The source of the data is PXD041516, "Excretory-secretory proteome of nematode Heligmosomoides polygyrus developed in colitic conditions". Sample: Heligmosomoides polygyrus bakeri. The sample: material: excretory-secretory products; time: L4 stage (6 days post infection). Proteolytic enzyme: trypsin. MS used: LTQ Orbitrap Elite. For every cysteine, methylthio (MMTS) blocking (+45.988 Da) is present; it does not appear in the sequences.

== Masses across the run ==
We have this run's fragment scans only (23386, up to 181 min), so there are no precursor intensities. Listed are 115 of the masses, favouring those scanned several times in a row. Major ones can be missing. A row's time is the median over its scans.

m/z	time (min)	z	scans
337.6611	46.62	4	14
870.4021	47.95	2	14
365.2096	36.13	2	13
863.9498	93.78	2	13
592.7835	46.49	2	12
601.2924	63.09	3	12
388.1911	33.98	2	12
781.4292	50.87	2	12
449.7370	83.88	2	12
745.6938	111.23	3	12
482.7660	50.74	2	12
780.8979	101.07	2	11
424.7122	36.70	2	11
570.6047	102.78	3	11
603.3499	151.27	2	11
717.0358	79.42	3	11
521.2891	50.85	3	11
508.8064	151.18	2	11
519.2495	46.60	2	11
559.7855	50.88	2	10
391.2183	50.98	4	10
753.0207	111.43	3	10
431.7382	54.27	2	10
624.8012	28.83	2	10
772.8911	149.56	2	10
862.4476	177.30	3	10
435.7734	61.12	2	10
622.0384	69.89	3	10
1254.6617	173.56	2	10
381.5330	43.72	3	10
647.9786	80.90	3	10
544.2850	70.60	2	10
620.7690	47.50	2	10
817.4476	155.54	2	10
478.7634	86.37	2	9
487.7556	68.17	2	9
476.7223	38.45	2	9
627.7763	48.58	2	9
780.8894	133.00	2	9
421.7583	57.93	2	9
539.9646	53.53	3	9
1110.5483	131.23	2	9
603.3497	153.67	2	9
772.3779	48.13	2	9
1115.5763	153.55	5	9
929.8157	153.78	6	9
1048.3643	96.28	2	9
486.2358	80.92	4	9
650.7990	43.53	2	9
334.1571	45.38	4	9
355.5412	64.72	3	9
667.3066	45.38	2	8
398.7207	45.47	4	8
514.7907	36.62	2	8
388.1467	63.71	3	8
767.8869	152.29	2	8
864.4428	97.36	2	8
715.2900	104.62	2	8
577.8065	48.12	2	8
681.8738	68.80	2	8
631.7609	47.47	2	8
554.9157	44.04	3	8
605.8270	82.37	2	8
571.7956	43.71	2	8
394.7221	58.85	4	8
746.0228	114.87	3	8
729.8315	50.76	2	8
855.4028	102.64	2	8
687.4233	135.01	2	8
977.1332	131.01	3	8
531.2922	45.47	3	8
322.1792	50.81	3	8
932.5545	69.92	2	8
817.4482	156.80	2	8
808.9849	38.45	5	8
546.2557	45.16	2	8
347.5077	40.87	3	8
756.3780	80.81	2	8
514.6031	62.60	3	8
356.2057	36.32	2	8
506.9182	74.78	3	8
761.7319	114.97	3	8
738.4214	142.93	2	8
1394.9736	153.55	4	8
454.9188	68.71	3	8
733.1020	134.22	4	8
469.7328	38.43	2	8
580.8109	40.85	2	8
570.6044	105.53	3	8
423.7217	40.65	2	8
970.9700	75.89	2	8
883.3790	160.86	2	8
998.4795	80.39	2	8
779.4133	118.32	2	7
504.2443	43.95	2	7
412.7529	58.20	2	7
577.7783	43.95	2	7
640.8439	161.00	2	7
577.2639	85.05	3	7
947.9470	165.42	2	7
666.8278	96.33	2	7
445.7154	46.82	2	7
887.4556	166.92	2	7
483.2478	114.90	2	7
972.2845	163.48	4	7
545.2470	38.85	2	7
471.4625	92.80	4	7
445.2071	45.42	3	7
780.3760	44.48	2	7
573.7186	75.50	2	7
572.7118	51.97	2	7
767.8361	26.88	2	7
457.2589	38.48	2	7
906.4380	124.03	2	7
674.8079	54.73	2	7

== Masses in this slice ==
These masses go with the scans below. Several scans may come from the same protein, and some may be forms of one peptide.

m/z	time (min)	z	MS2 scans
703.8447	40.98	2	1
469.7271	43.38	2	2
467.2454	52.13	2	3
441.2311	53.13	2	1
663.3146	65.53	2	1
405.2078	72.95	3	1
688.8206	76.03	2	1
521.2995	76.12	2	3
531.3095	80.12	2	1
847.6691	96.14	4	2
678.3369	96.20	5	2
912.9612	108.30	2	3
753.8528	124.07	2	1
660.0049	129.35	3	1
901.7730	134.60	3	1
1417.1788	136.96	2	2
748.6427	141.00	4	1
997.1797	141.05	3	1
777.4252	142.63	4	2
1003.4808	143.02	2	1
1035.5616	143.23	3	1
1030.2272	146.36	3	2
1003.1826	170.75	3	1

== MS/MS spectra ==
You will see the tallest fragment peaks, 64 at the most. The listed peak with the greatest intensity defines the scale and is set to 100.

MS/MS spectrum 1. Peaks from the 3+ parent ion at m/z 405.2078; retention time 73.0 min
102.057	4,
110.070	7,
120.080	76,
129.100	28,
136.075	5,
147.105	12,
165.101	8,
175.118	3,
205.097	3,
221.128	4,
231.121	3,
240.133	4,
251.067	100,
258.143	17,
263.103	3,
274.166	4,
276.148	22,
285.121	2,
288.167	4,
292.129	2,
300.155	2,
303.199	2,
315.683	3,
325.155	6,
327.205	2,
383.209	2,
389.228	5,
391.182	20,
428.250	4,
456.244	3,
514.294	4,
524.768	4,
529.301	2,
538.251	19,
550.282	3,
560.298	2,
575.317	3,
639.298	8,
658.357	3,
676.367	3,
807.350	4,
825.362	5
Interpretation: FKLGETFDEK, probable
From: FABP domain-containing protein (HPBE_LOCUS17755, A0A183G7I2)
Fragment matches: 391.18 is y3, 538.25 is y4, 639.30 is y5, 825.36 is y7, 575.32 is b5, 676.37 is b6, 258.14 is y2-H2O, 807.35 is y7-H2O, 524.77 is y9-H2O^2, 658.36 is b6-H2O, 300.16 is int LGE, 428.25 is int KLGE, 120.08 is F immonium

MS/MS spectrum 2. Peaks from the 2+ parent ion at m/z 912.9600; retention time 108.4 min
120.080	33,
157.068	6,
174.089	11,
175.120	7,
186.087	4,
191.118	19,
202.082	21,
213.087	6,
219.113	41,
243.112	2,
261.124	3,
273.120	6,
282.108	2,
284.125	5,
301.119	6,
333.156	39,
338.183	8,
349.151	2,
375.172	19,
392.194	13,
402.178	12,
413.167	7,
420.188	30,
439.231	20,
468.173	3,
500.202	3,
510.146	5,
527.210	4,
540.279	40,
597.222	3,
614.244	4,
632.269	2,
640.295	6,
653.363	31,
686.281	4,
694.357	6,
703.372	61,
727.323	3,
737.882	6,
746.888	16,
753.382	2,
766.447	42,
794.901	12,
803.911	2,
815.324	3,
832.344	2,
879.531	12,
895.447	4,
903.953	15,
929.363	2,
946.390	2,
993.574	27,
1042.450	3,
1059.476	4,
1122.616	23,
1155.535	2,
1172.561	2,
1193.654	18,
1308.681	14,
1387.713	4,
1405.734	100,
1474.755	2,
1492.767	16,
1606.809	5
Interpretation: FANSPDAENILLTTYR, secure
From: Carboxylic ester hydrolase (ACE-1, F6LW93)
Fragment matches: 175.12 is y1, 338.18 is y2, 439.23 is y3, 540.28 is y4, 653.36 is y5, 766.45 is y6, 879.53 is y7, 993.57 is y8, 1122.62 is y9, 1193.65 is y10, 1308.68 is y11, 1405.73 is y12, 703.37 is y12^2, 1492.77 is y13, 746.89 is y13^2, 1606.81 is y14, 803.91 is y14^2, 219.11 is b2, 333.16 is b3, 420.19 is b4, 632.27 is b6, 832.34 is b8, 946.39 is b9, 1059.48 is b10, 1172.56 is b11, 1387.71 is y12-H2O, 1474.76 is y13-H2O, 737.88 is y13-H2O^2, 794.90 is y14-H2O^2, 402.18 is b4-H2O, 686.28 is b7-NH3, 815.32 is b8-NH3, 929.36 is b9-NH3, 1042.45 is b10-NH3, 1155.54 is b11-NH3, 191.12 is a2, 392.19 is a4, 903.95 is prec-H2O^2, 174.09 is int NS-CO, 186.09 is int AN, 202.08 is int NS, 213.09 is int PD, 273.12 is int ANS, 284.13 is int PDA, 413.17 is int PDAE, 527.21 is int PDAEN, 640.30 is int PDAENI, 120.08 is F immonium

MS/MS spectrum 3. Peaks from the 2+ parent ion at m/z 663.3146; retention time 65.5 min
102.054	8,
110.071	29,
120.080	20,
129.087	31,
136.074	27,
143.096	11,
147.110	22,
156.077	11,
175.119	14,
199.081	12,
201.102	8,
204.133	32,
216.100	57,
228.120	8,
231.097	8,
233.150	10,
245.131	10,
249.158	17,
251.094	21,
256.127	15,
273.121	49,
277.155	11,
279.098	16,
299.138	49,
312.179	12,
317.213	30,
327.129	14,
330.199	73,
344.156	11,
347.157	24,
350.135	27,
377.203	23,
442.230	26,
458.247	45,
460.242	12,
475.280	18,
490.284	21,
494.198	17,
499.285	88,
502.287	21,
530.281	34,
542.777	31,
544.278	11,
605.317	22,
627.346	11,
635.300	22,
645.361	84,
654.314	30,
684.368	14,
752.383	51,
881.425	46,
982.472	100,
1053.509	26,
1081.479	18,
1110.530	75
Interpretation: TNGATEFDLTEK, secure
From: 60S ribosomal protein L3 (HPBE_LOCUS20306, A0A183GDI3)
Fragment matches: 147.11 is y1, 377.20 is y3, 490.28 is y4, 605.32 is y5, 752.38 is y6, 881.43 is y7, 982.47 is y8, 1053.51 is y9, 1110.53 is y10, 216.10 is b2, 273.12 is b3, 344.16 is b4, 327.13 is b4-NH3, 654.31 is prec-H2O^2, 102.05 is E immonium, 120.08 is F immonium

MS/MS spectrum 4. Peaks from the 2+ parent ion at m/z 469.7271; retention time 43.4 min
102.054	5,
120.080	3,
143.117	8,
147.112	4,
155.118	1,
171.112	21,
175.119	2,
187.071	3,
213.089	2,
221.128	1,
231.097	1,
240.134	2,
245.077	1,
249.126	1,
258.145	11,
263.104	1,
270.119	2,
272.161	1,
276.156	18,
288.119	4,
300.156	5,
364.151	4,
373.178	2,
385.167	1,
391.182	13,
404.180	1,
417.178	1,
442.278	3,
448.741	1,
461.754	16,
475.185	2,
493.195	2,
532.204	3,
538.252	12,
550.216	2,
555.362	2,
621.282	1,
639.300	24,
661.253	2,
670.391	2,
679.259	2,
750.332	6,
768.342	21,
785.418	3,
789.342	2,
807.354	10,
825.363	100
Against scan 1, the neutral mass is about 275.16 Da lighter. Recurring here: that scan's y3, y4, y5 and y7. Shifted by that mass: that scan's b5 to 300.16 (b3 here).
Interpretation: LGETFDEK, secure
From: FABP domain-containing protein (HPBE_LOCUS17755, A0A183G7I2)
Fragment matches: 147.11 is y1, 276.16 is y2, 391.18 is y3, 538.25 is y4, 639.30 is y5, 768.34 is y6, 825.36 is y7, 171.11 is b2, 300.16 is b3, 258.15 is y2-H2O, 621.28 is y5-H2O, 750.33 is y6-H2O, 807.35 is y7-H2O, 404.18 is y7-H2O^2, 143.12 is a2, 272.16 is a3, 187.07 is int GE, 213.09 is int ET-H2O, 231.10 is int ET, 245.08 is int DE, 263.10 is int FD, 288.12 is int GET, 364.15 is int TFD, 493.20 is int ETFD, 102.05 is E immonium, 120.08 is F immonium

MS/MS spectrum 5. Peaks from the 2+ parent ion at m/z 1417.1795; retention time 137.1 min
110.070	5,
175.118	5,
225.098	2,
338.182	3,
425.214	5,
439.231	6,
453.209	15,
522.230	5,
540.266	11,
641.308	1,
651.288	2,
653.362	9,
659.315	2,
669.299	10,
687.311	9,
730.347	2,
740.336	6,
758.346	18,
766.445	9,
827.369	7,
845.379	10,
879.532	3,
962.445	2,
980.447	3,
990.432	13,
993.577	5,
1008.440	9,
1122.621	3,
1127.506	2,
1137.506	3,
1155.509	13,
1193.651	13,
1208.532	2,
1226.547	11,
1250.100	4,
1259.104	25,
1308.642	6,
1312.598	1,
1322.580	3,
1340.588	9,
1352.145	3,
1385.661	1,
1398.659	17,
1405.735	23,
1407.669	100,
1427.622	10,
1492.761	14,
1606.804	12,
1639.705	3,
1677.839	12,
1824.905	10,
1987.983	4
Interpretation: ESVHSFASYFANSPDAENILLTTYR picked at isotope +1, secure
From: Carboxylic ester hydrolase (ACE-1, F6LW93)
Fragment matches: 175.12 is y1, 338.18 is y2, 439.23 is y3, 653.36 is y5, 766.45 is y6, 879.53 is y7, 993.58 is y8, 1122.62 is y9, 1193.65 is y10, 1405.74 is y12, 1492.76 is y13, 1606.80 is y14, 1677.84 is y15, 1824.91 is y16, 1987.98 is y17, 1259.10 is y22^2, 1308.64 is y23^2, 1352.15 is y24^2, 453.21 is b4, 687.31 is b6, 758.35 is b7, 845.38 is b8, 1008.44 is b9, 1155.51 is b10, 1226.55 is b11, 1340.59 is b12, 1427.62 is b13, 1639.71 is b15, 1250.10 is y22-H2O^2, 522.23 is b5-H2O, 669.30 is b6-H2O, 740.34 is b7-H2O, 827.37 is b8-H2O, 990.43 is b9-H2O, 1137.51 is b10-H2O, 1208.53 is b11-H2O, 1322.58 is b12-H2O, 425.21 is a4, 659.32 is a6, 730.35 is a7, 980.45 is a9, 1312.60 is a12, 1407.67 is prec-H2O^2, 225.10 is int HS, 110.07 is H immonium

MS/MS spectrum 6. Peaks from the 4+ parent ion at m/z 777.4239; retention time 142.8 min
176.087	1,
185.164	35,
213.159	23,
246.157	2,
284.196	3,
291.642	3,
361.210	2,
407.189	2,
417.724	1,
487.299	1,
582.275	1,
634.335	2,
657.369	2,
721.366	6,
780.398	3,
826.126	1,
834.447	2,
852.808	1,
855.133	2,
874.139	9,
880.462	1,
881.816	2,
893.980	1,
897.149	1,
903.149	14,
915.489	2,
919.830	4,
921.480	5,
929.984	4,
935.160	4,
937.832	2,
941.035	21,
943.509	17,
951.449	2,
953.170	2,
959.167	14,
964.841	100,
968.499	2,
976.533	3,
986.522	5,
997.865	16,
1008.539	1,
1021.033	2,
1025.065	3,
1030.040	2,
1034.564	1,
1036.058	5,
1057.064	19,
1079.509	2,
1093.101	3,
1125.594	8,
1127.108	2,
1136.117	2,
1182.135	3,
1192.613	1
Interpretation: IVANSGSILHPWATRPAEAVLSLSM[Oxidation]QLAR picked at isotope +2, secure
From: Carboxylic ester hydrolase (ACE-1, F6LW93)
Fragment matches: 246.16 is y2, 487.30 is y4, 634.34 is y5, 721.37 is y6, 834.45 is y7, 417.72 is y7^2, 921.48 is y8, 1034.56 is y9, 915.49 is y17^2, 1008.54 is y18^2, 1057.06 is y19^2, 1125.59 is y20^2, 1182.14 is y21^2, 826.13 is y22^3, 855.13 is y23^3, 874.14 is y24^3, 903.15 is y25^3, 964.84 is y27^3, 997.87 is y28^3, 213.16 is b2, 284.20 is b3, 986.52 is b19^2, 1036.06 is b20^2, 1136.12 is b22^2, 657.37 is y6-CH4SO, 976.53 is y18-CH4SO^2, 1025.07 is y19-CH4SO^2, 1127.11 is b22-H2O^2, 185.16 is a2

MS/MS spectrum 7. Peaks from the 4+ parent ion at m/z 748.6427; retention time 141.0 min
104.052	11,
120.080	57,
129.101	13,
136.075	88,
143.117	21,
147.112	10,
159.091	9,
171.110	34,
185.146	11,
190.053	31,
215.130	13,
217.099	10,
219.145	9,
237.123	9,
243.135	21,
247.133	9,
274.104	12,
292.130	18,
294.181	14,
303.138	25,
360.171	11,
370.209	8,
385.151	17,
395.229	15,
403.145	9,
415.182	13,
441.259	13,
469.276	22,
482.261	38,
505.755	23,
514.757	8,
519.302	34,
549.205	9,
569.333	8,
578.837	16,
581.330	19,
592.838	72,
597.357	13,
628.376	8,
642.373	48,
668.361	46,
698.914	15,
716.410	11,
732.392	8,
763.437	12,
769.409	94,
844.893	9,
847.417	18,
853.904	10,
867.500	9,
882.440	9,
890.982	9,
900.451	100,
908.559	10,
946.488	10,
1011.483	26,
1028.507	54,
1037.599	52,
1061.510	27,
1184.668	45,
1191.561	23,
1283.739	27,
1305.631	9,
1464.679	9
Interpretation: VAANLKPTLEFVLEGDTYQMTSVSTFK picked at isotope +2, probable
From: FABP domain-containing protein (HPBE_LOCUS17755, A0A183G7I2)
Fragment matches: 147.11 is y1, 294.18 is y2, 395.23 is y3, 482.26 is y4, 581.33 is y5, 668.36 is y6, 769.41 is y7, 900.45 is y8, 1028.51 is y9, 514.76 is y9^2, 1191.56 is y10, 1464.68 is y13, 853.90 is y15^2, 469.28 is b5, 908.56 is b9, 1037.60 is b10, 519.30 is b10^2, 1184.67 is b11, 592.84 is b11^2, 1283.74 is b12, 642.37 is b12^2, 698.91 is b13^2, 763.44 is b14^2, 129.10 is y1-H2O, 882.44 is y8-H2O, 1011.48 is y9-NH3, 505.76 is y9-H2O^2, 844.89 is y15-H2O^2, 890.98 is b17-H2O^2, 143.12 is a2, 243.14 is int LE, 274.10 is int GDT, 292.13 is int YQ, 370.21 is int AANL, 403.15 is int EGDT, 415.18 is int LEGD, 104.05 is M immonium, 120.08 is F immonium, 136.08 is Y immonium

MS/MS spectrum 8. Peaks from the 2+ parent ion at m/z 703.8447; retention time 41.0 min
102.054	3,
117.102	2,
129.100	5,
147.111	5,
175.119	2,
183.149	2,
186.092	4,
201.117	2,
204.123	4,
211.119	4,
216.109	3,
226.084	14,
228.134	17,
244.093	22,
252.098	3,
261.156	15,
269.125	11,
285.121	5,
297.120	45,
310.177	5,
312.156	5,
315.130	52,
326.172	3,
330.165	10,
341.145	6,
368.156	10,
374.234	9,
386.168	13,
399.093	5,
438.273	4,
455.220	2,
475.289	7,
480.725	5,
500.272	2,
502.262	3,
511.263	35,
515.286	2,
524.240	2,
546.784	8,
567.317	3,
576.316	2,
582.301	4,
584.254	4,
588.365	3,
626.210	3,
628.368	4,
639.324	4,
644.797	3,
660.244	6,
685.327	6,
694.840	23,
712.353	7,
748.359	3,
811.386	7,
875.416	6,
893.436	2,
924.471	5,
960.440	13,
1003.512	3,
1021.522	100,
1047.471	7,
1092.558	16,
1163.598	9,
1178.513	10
Interpretation: ENAAPLDEEKYK, secure
From: Carboxylic ester hydrolase (ACE-1, F6LW93)
Fragment matches: 147.11 is y1, 310.18 is y2, 438.27 is y3, 567.32 is y4, 811.39 is y6, 924.47 is y7, 1021.52 is y8, 511.26 is y8^2, 1092.56 is y9, 546.78 is y9^2, 1163.60 is y10, 582.30 is y10^2, 639.32 is y11^2, 244.09 is b2, 315.13 is b3, 386.17 is b4, 1003.51 is y8-H2O, 502.26 is y8-H2O^2, 226.08 is b2-H2O, 297.12 is b3-H2O, 368.16 is b4-H2O, 102.05 is a1, 694.84 is prec-H2O^2, 326.17 is int PLD, 584.25 is int PLDEE, 712.35 is int PLDEEK

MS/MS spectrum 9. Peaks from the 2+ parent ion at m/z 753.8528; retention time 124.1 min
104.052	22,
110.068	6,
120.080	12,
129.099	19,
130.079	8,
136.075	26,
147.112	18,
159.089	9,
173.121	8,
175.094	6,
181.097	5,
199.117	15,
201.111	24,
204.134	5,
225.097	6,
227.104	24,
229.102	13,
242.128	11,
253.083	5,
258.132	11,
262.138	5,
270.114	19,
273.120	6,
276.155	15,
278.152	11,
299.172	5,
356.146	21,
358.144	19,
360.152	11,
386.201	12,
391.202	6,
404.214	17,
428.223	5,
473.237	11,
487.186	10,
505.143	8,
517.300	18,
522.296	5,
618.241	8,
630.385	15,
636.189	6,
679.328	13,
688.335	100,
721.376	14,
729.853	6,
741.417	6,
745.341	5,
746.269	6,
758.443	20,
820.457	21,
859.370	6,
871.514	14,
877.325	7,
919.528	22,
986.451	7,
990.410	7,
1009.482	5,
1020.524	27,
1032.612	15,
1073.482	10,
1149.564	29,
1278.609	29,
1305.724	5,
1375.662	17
Interpretation: no reliable match

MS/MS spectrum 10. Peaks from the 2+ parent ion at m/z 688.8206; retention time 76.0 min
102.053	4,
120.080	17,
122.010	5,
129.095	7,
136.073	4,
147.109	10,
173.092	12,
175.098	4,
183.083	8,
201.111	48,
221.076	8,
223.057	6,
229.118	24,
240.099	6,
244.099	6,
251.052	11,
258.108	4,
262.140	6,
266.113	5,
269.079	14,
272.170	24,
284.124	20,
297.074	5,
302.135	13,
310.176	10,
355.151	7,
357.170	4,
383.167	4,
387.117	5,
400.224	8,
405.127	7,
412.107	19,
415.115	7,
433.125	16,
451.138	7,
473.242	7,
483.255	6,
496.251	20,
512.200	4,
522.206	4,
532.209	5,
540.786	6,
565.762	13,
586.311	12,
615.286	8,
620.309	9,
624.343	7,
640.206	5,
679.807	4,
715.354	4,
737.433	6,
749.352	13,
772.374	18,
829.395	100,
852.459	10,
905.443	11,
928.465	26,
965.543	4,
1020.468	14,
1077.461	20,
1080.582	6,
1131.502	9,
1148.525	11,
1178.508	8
Interpretation: FCDLDIKPHDK, secure
From: Follistatin-like domain-containing protein (A0A8L8JYV7)
Fragment matches: 262.14 is y2, 496.25 is y4, 624.34 is y5, 737.43 is y6, 852.46 is y7, 965.54 is y8, 1080.58 is y9, 540.79 is y9^2, 615.29 is y10^2, 297.07 is b2, 412.11 is b3, 640.21 is b5, 269.08 is a2, 679.81 is prec-H2O^2, 120.08 is F immonium

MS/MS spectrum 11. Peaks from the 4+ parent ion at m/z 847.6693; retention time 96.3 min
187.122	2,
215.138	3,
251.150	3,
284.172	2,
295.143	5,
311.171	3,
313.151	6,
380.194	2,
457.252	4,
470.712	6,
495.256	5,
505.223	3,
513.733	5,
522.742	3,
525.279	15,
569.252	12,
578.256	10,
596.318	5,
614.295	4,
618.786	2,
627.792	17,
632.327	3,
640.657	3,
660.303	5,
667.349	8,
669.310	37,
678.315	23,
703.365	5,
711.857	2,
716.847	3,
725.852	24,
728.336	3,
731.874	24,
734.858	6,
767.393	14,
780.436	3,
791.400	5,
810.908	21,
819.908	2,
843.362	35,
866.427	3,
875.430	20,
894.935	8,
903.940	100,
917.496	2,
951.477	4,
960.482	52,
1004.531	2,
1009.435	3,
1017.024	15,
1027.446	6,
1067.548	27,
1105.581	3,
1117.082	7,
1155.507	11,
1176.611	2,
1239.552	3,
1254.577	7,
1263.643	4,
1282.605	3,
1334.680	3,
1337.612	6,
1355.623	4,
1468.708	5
Interpretation: HIESFGGDPSQVTLIGESAGAASATSHLAAPGSHK, secure
From: Carboxylic ester hydrolase (ACE-1, F6LW93)
Fragment matches: 284.17 is y2, 525.28 is y5, 596.32 is y6, 667.35 is y7, 780.44 is y8, 917.50 is y9, 1004.53 is y10, 1105.58 is y11, 1176.61 is y12, 1263.64 is y13, 632.33 is y13^2, 1334.68 is y14, 703.37 is y15^2, 731.87 is y16^2, 767.39 is y17^2, 810.91 is y18^2, 875.43 is y19^2, 903.94 is y20^2, 960.48 is y21^2, 640.66 is y21^3, 1017.02 is y22^2, 1067.55 is y23^2, 1117.08 is y24^2, 251.15 is b2, 380.19 is b3, 614.30 is b5, 728.34 is b7, 843.36 is b8, 470.71 is b9^2, 1027.45 is b10, 1155.51 is b11, 578.26 is b11^2, 1254.58 is b12, 627.79 is b12^2, 1355.62 is b13, 678.32 is b13^2, 1468.71 is b14, 734.86 is b14^2, 791.40 is b15^2, 819.91 is b16^2, 866.43 is y19-H2O^2, 894.94 is y20-H2O^2, 951.48 is y21-H2O^2, 1009.44 is b10-H2O, 505.22 is b10-H2O^2, 569.25 is b11-H2O^2, 618.79 is b12-H2O^2, 1337.61 is b13-H2O, 669.31 is b13-H2O^2, 725.85 is b14-H2O^2, 215.14 is int TL, 295.14 is int PSQ-H2O, 313.15 is int PSQ

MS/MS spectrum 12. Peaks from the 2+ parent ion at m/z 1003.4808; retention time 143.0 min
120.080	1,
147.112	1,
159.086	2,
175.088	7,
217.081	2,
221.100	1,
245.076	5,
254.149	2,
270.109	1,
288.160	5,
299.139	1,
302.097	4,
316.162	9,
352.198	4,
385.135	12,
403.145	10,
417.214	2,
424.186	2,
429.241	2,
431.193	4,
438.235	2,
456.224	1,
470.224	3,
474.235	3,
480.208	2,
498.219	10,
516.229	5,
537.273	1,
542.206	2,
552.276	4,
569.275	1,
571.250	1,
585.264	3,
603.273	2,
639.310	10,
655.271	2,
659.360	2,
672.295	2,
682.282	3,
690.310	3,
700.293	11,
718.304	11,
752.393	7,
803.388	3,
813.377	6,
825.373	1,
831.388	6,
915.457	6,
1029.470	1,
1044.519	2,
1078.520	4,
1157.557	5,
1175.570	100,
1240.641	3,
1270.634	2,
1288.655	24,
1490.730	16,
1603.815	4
Interpretation: DEGTLW[Oxidation]LPYYLSNSGFK, probable
From: Carboxylic ester hydrolase (ACE-1, F6LW93)
Fragment matches: 147.11 is y1, 438.24 is y4, 552.28 is y5, 639.31 is y6, 752.39 is y7, 915.46 is y8, 1078.52 is y9, 1175.57 is y10, 1288.66 is y11, 1490.73 is y12, 1603.82 is y13, 245.08 is b2, 302.10 is b3, 403.15 is b4, 516.23 is b5, 718.30 is b6, 831.39 is b7, 1157.56 is y10-H2O, 1270.63 is y11-H2O, 385.14 is b4-H2O, 498.22 is b5-H2O, 700.29 is b6-H2O, 813.38 is b7-H2O, 217.08 is a2, 690.31 is a6, 803.39 is a7, 417.21 is int TLW[Oxidation], 424.19 is int PYY, 474.24 is int GTLW[Oxidation], 537.27 is int LPYY, 120.08 is F immonium

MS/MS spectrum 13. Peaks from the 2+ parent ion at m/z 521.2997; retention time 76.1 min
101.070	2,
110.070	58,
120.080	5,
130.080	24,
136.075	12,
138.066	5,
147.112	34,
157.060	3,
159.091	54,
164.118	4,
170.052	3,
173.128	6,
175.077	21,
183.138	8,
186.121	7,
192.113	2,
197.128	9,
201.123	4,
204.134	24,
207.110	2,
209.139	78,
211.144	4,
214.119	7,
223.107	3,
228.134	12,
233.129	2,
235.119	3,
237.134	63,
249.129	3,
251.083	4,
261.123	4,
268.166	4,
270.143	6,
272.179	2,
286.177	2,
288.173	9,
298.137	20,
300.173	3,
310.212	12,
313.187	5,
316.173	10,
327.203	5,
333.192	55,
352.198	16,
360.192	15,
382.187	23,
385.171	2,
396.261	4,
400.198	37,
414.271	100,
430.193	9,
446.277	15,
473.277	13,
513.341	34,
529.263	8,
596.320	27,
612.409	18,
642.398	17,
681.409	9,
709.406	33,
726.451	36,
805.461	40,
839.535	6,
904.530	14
Interpretation: HVYPVIWK, secure
From: Follistatin-like domain-containing protein (A0A8L8JYV7)
Fragment matches: 147.11 is y1, 333.19 is y2, 446.28 is y3, 642.40 is y5, 805.46 is y6, 904.53 is y7, 237.13 is b2, 400.20 is b3, 249.13 is b4^2, 596.32 is b5, 709.41 is b6, 313.19 is y5-NH3^2, 382.19 is b3-H2O, 209.14 is a2, 681.41 is a6, 197.13 is int PV, 233.13 is int YP-CO, 261.12 is int YP, 300.17 is int IW, 310.21 is int PVI, 360.19 is int VYP, 473.28 is int YPVI, 110.07 is H immonium, 136.08 is Y immonium, 159.09 is W immonium

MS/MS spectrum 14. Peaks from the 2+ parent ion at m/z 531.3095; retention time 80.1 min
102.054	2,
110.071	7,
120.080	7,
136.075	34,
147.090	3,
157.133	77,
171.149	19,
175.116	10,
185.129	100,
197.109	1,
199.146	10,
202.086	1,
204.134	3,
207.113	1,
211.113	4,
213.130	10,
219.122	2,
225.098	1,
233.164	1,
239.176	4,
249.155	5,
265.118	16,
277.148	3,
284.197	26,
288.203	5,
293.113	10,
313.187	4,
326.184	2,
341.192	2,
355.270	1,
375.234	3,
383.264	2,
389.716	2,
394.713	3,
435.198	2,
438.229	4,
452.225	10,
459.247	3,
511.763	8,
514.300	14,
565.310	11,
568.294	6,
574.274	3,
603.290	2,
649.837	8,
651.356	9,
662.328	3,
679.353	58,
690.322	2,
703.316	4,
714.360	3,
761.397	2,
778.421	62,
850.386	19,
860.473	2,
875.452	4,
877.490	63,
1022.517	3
Interpretation: AIVVNINYR, secure
From: Carboxylic ester hydrolase (ACE-1, F6LW93)
Fragment matches: 175.12 is y1, 452.23 is y3, 565.31 is y4, 679.35 is y5, 778.42 is y6, 389.72 is y6^2, 877.49 is y7, 185.13 is b2, 284.20 is b3, 383.26 is b4, 435.20 is y3-NH3, 662.33 is y5-NH3, 761.40 is y6-NH3, 157.13 is a2, 355.27 is a4, 171.15 is int VV-CO, 199.15 is int VV, 313.19 is int VVN, 136.08 is Y immonium

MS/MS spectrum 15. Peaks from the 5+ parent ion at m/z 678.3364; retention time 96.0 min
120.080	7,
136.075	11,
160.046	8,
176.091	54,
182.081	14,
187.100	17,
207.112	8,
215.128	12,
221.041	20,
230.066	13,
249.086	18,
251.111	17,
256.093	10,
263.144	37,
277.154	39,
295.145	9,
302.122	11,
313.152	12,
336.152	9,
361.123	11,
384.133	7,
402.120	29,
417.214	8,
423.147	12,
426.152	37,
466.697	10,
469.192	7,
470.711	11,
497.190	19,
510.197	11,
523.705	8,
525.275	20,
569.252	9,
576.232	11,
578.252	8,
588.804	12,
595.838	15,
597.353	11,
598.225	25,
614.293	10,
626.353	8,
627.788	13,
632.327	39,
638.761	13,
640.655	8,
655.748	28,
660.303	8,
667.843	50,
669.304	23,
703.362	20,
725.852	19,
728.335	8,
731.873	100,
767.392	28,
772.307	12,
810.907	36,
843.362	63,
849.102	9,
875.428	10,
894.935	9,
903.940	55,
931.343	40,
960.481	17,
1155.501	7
Same neutral mass as scan 11, at another charge and at about the same time. Shared peaks include that scan's y15^2, y16^2, y17^2, y18^2, y19^2, y20^2, y21^2 and y21^3.
Interpretation: HIESFGGDPSQVTLIGESAGAASATSHLAAPGSHK, secure
From: Carboxylic ester hydrolase (ACE-1, F6LW93)
Fragment matches: 525.28 is y5, 263.14 is y5^2, 588.80 is y12^2, 632.33 is y13^2, 667.84 is y14^2, 703.36 is y15^2, 731.87 is y16^2, 767.39 is y17^2, 810.91 is y18^2, 875.43 is y19^2, 903.94 is y20^2, 960.48 is y21^2, 640.66 is y21^3, 849.10 is y27^3, 614.29 is b5, 728.34 is b7, 843.36 is b8, 470.71 is b9^2, 1155.50 is b11, 578.25 is b11^2, 627.79 is b12^2, 894.94 is y20-H2O^2, 569.25 is b11-H2O^2, 669.30 is b13-H2O^2, 725.85 is b14-H2O^2, 313.15 is int PSQ, 626.35 is int PSQVTL, 120.08 is F immonium

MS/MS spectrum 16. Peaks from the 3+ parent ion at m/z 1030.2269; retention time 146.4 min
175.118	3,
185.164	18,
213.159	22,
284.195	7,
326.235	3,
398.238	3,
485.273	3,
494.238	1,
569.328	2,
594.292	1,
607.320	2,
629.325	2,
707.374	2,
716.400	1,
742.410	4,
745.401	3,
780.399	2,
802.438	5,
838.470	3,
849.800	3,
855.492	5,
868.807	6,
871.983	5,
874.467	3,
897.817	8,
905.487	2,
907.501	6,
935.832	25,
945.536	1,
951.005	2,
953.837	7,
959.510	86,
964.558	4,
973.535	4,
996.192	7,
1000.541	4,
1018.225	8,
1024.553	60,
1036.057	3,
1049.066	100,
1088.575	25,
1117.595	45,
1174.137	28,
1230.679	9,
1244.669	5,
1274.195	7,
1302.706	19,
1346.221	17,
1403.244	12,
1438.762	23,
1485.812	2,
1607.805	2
Interpretation: IVANSGSILHPWATRPAEAVLSLSMQLAR, secure
From: Carboxylic ester hydrolase (ACE-1, F6LW93)
Fragment matches: 175.12 is y1, 905.49 is y8, 1485.81 is y14, 871.98 is y16^2, 907.50 is y17^2, 1000.54 is y18^2, 1049.07 is y19^2, 1117.60 is y20^2, 1174.14 is y21^2, 1230.68 is y22^2, 1274.20 is y23^2, 1302.71 is y24^2, 1346.22 is y25^2, 1403.24 is y26^2, 935.83 is y26^3, 1438.76 is y27^2, 959.51 is y27^3, 213.16 is b2, 284.20 is b3, 398.24 is b4, 485.27 is b5, 629.33 is b7, 742.41 is b8, 855.49 is b9, 802.44 is b15^2, 951.01 is b18^2, 1036.06 is b20^2, 838.47 is b9-NH3, 185.16 is a2, 1024.55 is prec-NH3^3

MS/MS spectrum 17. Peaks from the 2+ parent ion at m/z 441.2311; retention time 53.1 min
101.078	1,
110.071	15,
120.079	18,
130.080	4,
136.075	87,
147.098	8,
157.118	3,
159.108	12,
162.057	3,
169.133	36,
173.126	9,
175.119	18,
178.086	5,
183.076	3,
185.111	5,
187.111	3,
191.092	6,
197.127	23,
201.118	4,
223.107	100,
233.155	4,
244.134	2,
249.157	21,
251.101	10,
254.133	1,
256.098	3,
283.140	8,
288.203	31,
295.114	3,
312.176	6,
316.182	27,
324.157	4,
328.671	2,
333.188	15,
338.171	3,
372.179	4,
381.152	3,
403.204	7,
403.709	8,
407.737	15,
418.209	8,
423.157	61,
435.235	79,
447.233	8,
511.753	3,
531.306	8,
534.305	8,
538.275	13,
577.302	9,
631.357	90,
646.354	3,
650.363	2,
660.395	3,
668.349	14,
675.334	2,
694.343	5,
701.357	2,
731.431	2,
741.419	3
Interpretation: no confident match

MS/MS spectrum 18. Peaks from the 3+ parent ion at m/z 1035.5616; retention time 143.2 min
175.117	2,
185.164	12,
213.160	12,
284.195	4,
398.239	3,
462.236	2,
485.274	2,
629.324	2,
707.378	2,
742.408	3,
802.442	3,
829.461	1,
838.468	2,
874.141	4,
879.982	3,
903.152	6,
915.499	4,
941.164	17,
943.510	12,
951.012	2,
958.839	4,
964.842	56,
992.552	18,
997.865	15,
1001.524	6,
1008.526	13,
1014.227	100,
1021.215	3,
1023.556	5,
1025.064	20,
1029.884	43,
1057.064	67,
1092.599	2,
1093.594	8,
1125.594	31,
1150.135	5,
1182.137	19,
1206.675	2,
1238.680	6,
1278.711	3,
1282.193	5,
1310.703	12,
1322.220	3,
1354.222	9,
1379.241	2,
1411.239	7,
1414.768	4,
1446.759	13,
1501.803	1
Compared with scan 16, this peptide measures about 16.00 Da heavier. Shared peaks include that scan's b3, b4, b5, b7, b8, b15^2, b18^2 and y1. Moved by the same mass, divided by the ion's charge: that scan's y14 to 1501.80, y16^2 to 879.98, y17^2 to 915.50, y19^2 to 1057.06, y20^2 to 1125.59.
Interpretation: IVANSGSILHPWATRPAEAVLSLSM[Oxidation]QLAR, secure
From: Carboxylic ester hydrolase (ACE-1, F6LW93)
Fragment matches: 175.12 is y1, 1501.80 is y14, 829.46 is y15^2, 879.98 is y16^2, 915.50 is y17^2, 1057.06 is y19^2, 1125.59 is y20^2, 1182.14 is y21^2, 1238.68 is y22^2, 1282.19 is y23^2, 1310.70 is y24^2, 1354.22 is y25^2, 1411.24 is y26^2, 941.16 is y26^3, 1446.76 is y27^2, 964.84 is y27^3, 997.87 is y28^3, 213.16 is b2, 284.20 is b3, 398.24 is b4, 485.27 is b5, 629.32 is b7, 742.41 is b8, 992.55 is b10, 802.44 is b15^2, 951.01 is b18^2, 1092.60 is b21^2, 1025.06 is y19-CH4SO^2, 1093.59 is y20-CH4SO^2, 1150.14 is y21-CH4SO^2, 1206.68 is y22-CH4SO^2, 1278.71 is y24-CH4SO^2, 1322.22 is y25-CH4SO^2, 1379.24 is y26-CH4SO^2, 1414.77 is y27-CH4SO^2, 838.47 is b9-NH3, 185.16 is a2, 1014.23 is prec-CH4SO^3, 1029.88 is prec-NH3^3

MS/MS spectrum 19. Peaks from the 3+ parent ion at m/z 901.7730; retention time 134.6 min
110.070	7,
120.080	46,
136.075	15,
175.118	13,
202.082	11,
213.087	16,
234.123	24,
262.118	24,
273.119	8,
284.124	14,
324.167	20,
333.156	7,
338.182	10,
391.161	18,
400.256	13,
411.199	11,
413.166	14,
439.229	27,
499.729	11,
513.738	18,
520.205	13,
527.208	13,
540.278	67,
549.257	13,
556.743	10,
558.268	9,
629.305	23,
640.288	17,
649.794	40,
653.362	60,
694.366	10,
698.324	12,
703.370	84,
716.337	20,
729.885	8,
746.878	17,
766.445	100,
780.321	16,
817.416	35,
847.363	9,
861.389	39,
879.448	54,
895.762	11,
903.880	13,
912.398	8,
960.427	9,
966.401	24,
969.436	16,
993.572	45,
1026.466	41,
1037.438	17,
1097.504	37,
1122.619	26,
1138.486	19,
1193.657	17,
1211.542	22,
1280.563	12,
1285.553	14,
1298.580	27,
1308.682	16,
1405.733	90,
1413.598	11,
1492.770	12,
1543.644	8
Relative to scan 2, the neutral mass is about 878.39 Da heavier. Shared peaks include that scan's y6, y8, y9, y10, y11, y12, y12^2 and y13. Moved by the same mass: that scan's b2 to 1097.50 (b10 here), b3 to 1211.54 (b11 here), b4 to 1298.58 (b12 here).
Interpretation: SVHSFASYFANSPDAENILLTTYR, secure
From: Carboxylic ester hydrolase (ACE-1, F6LW93)
Fragment matches: 175.12 is y1, 338.18 is y2, 439.23 is y3, 540.28 is y4, 653.36 is y5, 766.45 is y6, 993.57 is y8, 1122.62 is y9, 1193.66 is y10, 1308.68 is y11, 1405.73 is y12, 703.37 is y12^2, 1492.77 is y13, 324.17 is b3, 411.20 is b4, 558.27 is b5, 629.31 is b6, 716.34 is b7, 1026.47 is b9, 513.74 is b9^2, 1097.50 is b10, 549.26 is b10^2, 1211.54 is b11, 1298.58 is b12, 649.79 is b12^2, 698.32 is b13^2, 969.44 is b18^2, 694.37 is y12-H2O^2, 861.39 is b8-H2O, 1280.56 is b12-H2O, 847.36 is b16-NH3^2, 960.43 is b18-H2O^2, 895.76 is prec-H2O^3, 202.08 is int NS, 213.09 is int PD, 273.12 is int ANS, 284.12 is int PDA, 333.16 is int FAN, 413.17 is int PDAE, 527.21 is int PDAEN, 110.07 is H immonium, 120.08 is F immonium, 136.08 is Y immonium

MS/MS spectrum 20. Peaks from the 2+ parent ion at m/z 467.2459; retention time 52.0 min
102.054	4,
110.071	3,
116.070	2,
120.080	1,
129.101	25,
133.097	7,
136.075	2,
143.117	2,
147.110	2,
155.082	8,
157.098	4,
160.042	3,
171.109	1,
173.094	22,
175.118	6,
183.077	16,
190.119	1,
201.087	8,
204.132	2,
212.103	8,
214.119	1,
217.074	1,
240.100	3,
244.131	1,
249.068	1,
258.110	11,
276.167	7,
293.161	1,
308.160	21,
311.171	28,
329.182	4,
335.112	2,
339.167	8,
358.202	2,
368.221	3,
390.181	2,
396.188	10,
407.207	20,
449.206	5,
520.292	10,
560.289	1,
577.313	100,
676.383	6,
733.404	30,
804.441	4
Interpretation: EAGVGLMTR, secure
From: FABP domain-containing protein (HPBE_LOCUS17755, A0A183G7I2)
Fragment matches: 175.12 is y1, 276.17 is y2, 407.21 is y3, 520.29 is y4, 577.31 is y5, 676.38 is y6, 733.40 is y7, 804.44 is y8, 201.09 is b2, 258.11 is b3, 390.18 is y3-NH3, 560.29 is y5-NH3, 358.20 is y7-H2O^2, 183.08 is b2-H2O, 240.10 is b3-H2O, 339.17 is b4-H2O, 396.19 is b5-H2O, 102.05 is a1, 173.09 is a2, 129.10 is int GV-CO, 157.10 is int GV, 214.12 is int GVG

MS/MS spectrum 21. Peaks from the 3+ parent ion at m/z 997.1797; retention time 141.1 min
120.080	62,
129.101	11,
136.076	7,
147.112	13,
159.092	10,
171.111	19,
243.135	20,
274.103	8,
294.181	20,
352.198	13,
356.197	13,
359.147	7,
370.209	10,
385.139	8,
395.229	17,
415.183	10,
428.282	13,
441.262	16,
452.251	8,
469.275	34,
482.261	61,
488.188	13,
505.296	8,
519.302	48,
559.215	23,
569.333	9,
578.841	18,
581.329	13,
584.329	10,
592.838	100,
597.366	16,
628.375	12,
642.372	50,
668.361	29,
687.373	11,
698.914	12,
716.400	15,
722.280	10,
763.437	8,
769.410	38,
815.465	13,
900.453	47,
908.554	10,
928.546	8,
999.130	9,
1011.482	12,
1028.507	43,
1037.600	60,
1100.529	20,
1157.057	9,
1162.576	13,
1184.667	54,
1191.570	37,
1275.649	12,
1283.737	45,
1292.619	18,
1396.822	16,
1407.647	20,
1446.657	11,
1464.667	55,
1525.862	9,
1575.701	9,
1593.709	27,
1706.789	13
Interpretation: VAANLKPTLEFVLEGDTYQMTSVSTFK, secure
From: FABP domain-containing protein (HPBE_LOCUS17755, A0A183G7I2)
Fragment matches: 147.11 is y1, 294.18 is y2, 395.23 is y3, 482.26 is y4, 581.33 is y5, 668.36 is y6, 769.41 is y7, 900.45 is y8, 1028.51 is y9, 1191.57 is y10, 1292.62 is y11, 1407.65 is y12, 1464.67 is y13, 1593.71 is y14, 1706.79 is y15, 171.11 is b2, 469.28 is b5, 597.37 is b6, 908.55 is b9, 1037.60 is b10, 519.30 is b10^2, 1184.67 is b11, 592.84 is b11^2, 1283.74 is b12, 642.37 is b12^2, 1396.82 is b13, 698.91 is b13^2, 1525.86 is b14, 763.44 is b14^2, 129.10 is y1-H2O, 1011.48 is y9-NH3, 1446.66 is y13-H2O, 1575.70 is y14-H2O, 452.25 is b5-NH3, 584.33 is b11-NH3^2, 243.14 is int LE, 274.10 is int GDT, 370.21 is int AANL, 415.18 is int LEGD, 687.37 is int PTLEFV, 120.08 is F immonium, 136.08 is Y immonium

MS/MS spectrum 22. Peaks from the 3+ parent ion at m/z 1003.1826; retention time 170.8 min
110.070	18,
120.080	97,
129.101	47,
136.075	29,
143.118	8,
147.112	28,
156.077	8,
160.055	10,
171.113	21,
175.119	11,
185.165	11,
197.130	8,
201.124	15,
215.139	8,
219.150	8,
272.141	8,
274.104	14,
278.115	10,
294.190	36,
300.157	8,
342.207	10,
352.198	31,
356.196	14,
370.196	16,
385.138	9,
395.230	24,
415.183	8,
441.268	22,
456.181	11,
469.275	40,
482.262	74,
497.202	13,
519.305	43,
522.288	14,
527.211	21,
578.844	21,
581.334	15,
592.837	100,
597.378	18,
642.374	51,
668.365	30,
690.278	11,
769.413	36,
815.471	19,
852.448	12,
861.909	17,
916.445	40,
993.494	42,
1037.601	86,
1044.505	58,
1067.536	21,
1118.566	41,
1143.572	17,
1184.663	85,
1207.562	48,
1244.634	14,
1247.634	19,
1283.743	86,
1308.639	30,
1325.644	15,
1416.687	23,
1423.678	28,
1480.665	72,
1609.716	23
Interpretation: VAANLKPTLEFVLEGDTYQM[Oxidation]TSVSTFK picked at isotope +2, secure
From: FABP domain-containing protein (HPBE_LOCUS17755, A0A183G7I2)
Fragment matches: 147.11 is y1, 395.23 is y3, 482.26 is y4, 581.33 is y5, 668.37 is y6, 769.41 is y7, 916.45 is y8, 1044.51 is y9, 1207.56 is y10, 1308.64 is y11, 1480.67 is y13, 1609.72 is y14, 861.91 is y15^2, 1325.64 is y23^2, 171.11 is b2, 356.20 is b4, 469.28 is b5, 597.38 is b6, 1037.60 is b10, 519.31 is b10^2, 1184.66 is b11, 592.84 is b11^2, 1283.74 is b12, 642.37 is b12^2, 129.10 is y1-H2O, 852.45 is y8-CH4SO, 1143.57 is y10-CH4SO, 143.12 is a2, 197.13 is int TL-H2O, 215.14 is int TL, 274.10 is int GDT, 300.16 is int LEG, 415.18 is int LEGD, 120.08 is F immonium, 136.08 is Y immonium

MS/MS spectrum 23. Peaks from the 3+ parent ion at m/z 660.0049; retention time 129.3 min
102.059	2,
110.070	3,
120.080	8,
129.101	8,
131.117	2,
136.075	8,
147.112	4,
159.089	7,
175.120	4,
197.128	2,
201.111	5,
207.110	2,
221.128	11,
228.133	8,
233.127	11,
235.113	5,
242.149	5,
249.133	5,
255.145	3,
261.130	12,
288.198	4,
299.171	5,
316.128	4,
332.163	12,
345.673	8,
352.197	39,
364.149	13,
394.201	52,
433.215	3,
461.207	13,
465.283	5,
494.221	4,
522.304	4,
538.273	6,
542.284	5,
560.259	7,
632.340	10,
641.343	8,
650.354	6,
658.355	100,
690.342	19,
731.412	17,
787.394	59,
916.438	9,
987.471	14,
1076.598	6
Interpretation: VQAYLGVPYAEPPVGCLR, secure
From: Carboxylic ester hydrolase (ACE-1, F6LW93)
Fragment matches: 175.12 is y1, 494.22 is y4, 690.34 is y6, 345.67 is y6^2, 787.39 is y7, 394.20 is y7^2, 916.44 is y8, 987.47 is y9, 228.13 is b2, 299.17 is b3, 632.34 is b6, 731.41 is b7, 197.13 is int VP, 364.15 is int YAE, 136.08 is Y immonium

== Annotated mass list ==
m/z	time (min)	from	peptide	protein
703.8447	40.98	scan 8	ENAAPLDEEKYK	ACE-1
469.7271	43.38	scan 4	LGETFDEK	FABP domain-containing protein (A0A183G7I2)
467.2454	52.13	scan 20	EAGVGLMTR	FABP domain-containing protein (A0A183G7I2)
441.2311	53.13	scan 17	no label	-
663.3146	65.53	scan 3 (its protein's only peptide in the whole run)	TNGATEFDLTEK	60S ribosomal protein L3 (A0A183GDI3) (rests on one peptide)
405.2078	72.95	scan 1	FKLGETFDEK	FABP domain-containing protein (A0A183G7I2)
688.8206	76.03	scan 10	FCDLDIKPHDK	Follistatin-like domain-containing protein (A0A8L8JYV7)
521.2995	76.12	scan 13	HVYPVIWK	Follistatin-like domain-containing protein (A0A8L8JYV7)
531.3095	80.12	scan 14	AIVVNINYR	ACE-1
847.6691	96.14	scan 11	HIESFGGDPSQVTLIGESAGAASATSHLAAPGSHK	ACE-1
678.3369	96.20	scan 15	HIESFGGDPSQVTLIGESAGAASATSHLAAPGSHK	ACE-1
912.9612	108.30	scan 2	FANSPDAENILLTTYR	ACE-1
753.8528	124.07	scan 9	no label	-
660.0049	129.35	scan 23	VQAYLGVPYAEPPVGCLR	ACE-1
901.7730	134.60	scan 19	SVHSFASYFANSPDAENILLTTYR	ACE-1
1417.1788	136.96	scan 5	ESVHSFASYFANSPDAENILLTTYR picked at isotope +1	ACE-1
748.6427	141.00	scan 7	VAANLKPTLEFVLEGDTYQMTSVSTFK picked at isotope +2	FABP domain-containing protein (A0A183G7I2)
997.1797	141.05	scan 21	VAANLKPTLEFVLEGDTYQMTSVSTFK	FABP domain-containing protein (A0A183G7I2)
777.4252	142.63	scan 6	IVANSGSILHPWATRPAEAVLSLSM[Oxidation]QLAR picked at isotope +2	ACE-1
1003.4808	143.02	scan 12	DEGTLW[Oxidation]LPYYLSNSGFK	ACE-1
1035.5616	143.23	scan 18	IVANSGSILHPWATRPAEAVLSLSM[Oxidation]QLAR	ACE-1
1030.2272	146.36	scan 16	IVANSGSILHPWATRPAEAVLSLSMQLAR	ACE-1
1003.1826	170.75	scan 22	VAANLKPTLEFVLEGDTYQM[Oxidation]TSVSTFK picked at isotope +2	FABP domain-containing protein (A0A183G7I2)

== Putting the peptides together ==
- Scans 1, 4, 7, 20, 21 and 22: 4 peptides of FABP domain-containing protein (HPBE_LOCUS17755, A0A183G7I2). These scans cover residues 25-33, 35-61 and 67-76 of its 138 residues.
- Scans 2, 5, 6, 8, 11, 12, 14, 15, 16, 18, 19 and 23: 9 peptides of Carboxylic ester hydrolase (ACE-1, F6LW93). These scans cover residues 48-65, 161-169, 203-237, 242-270, 352-368 and 379-415 of its 580 residues.
- Scans 10 and 13: 2 peptides of Follistatin-like domain-containing protein (A0A8L8JYV7). These scans cover residues 151-169 of its 226 residues.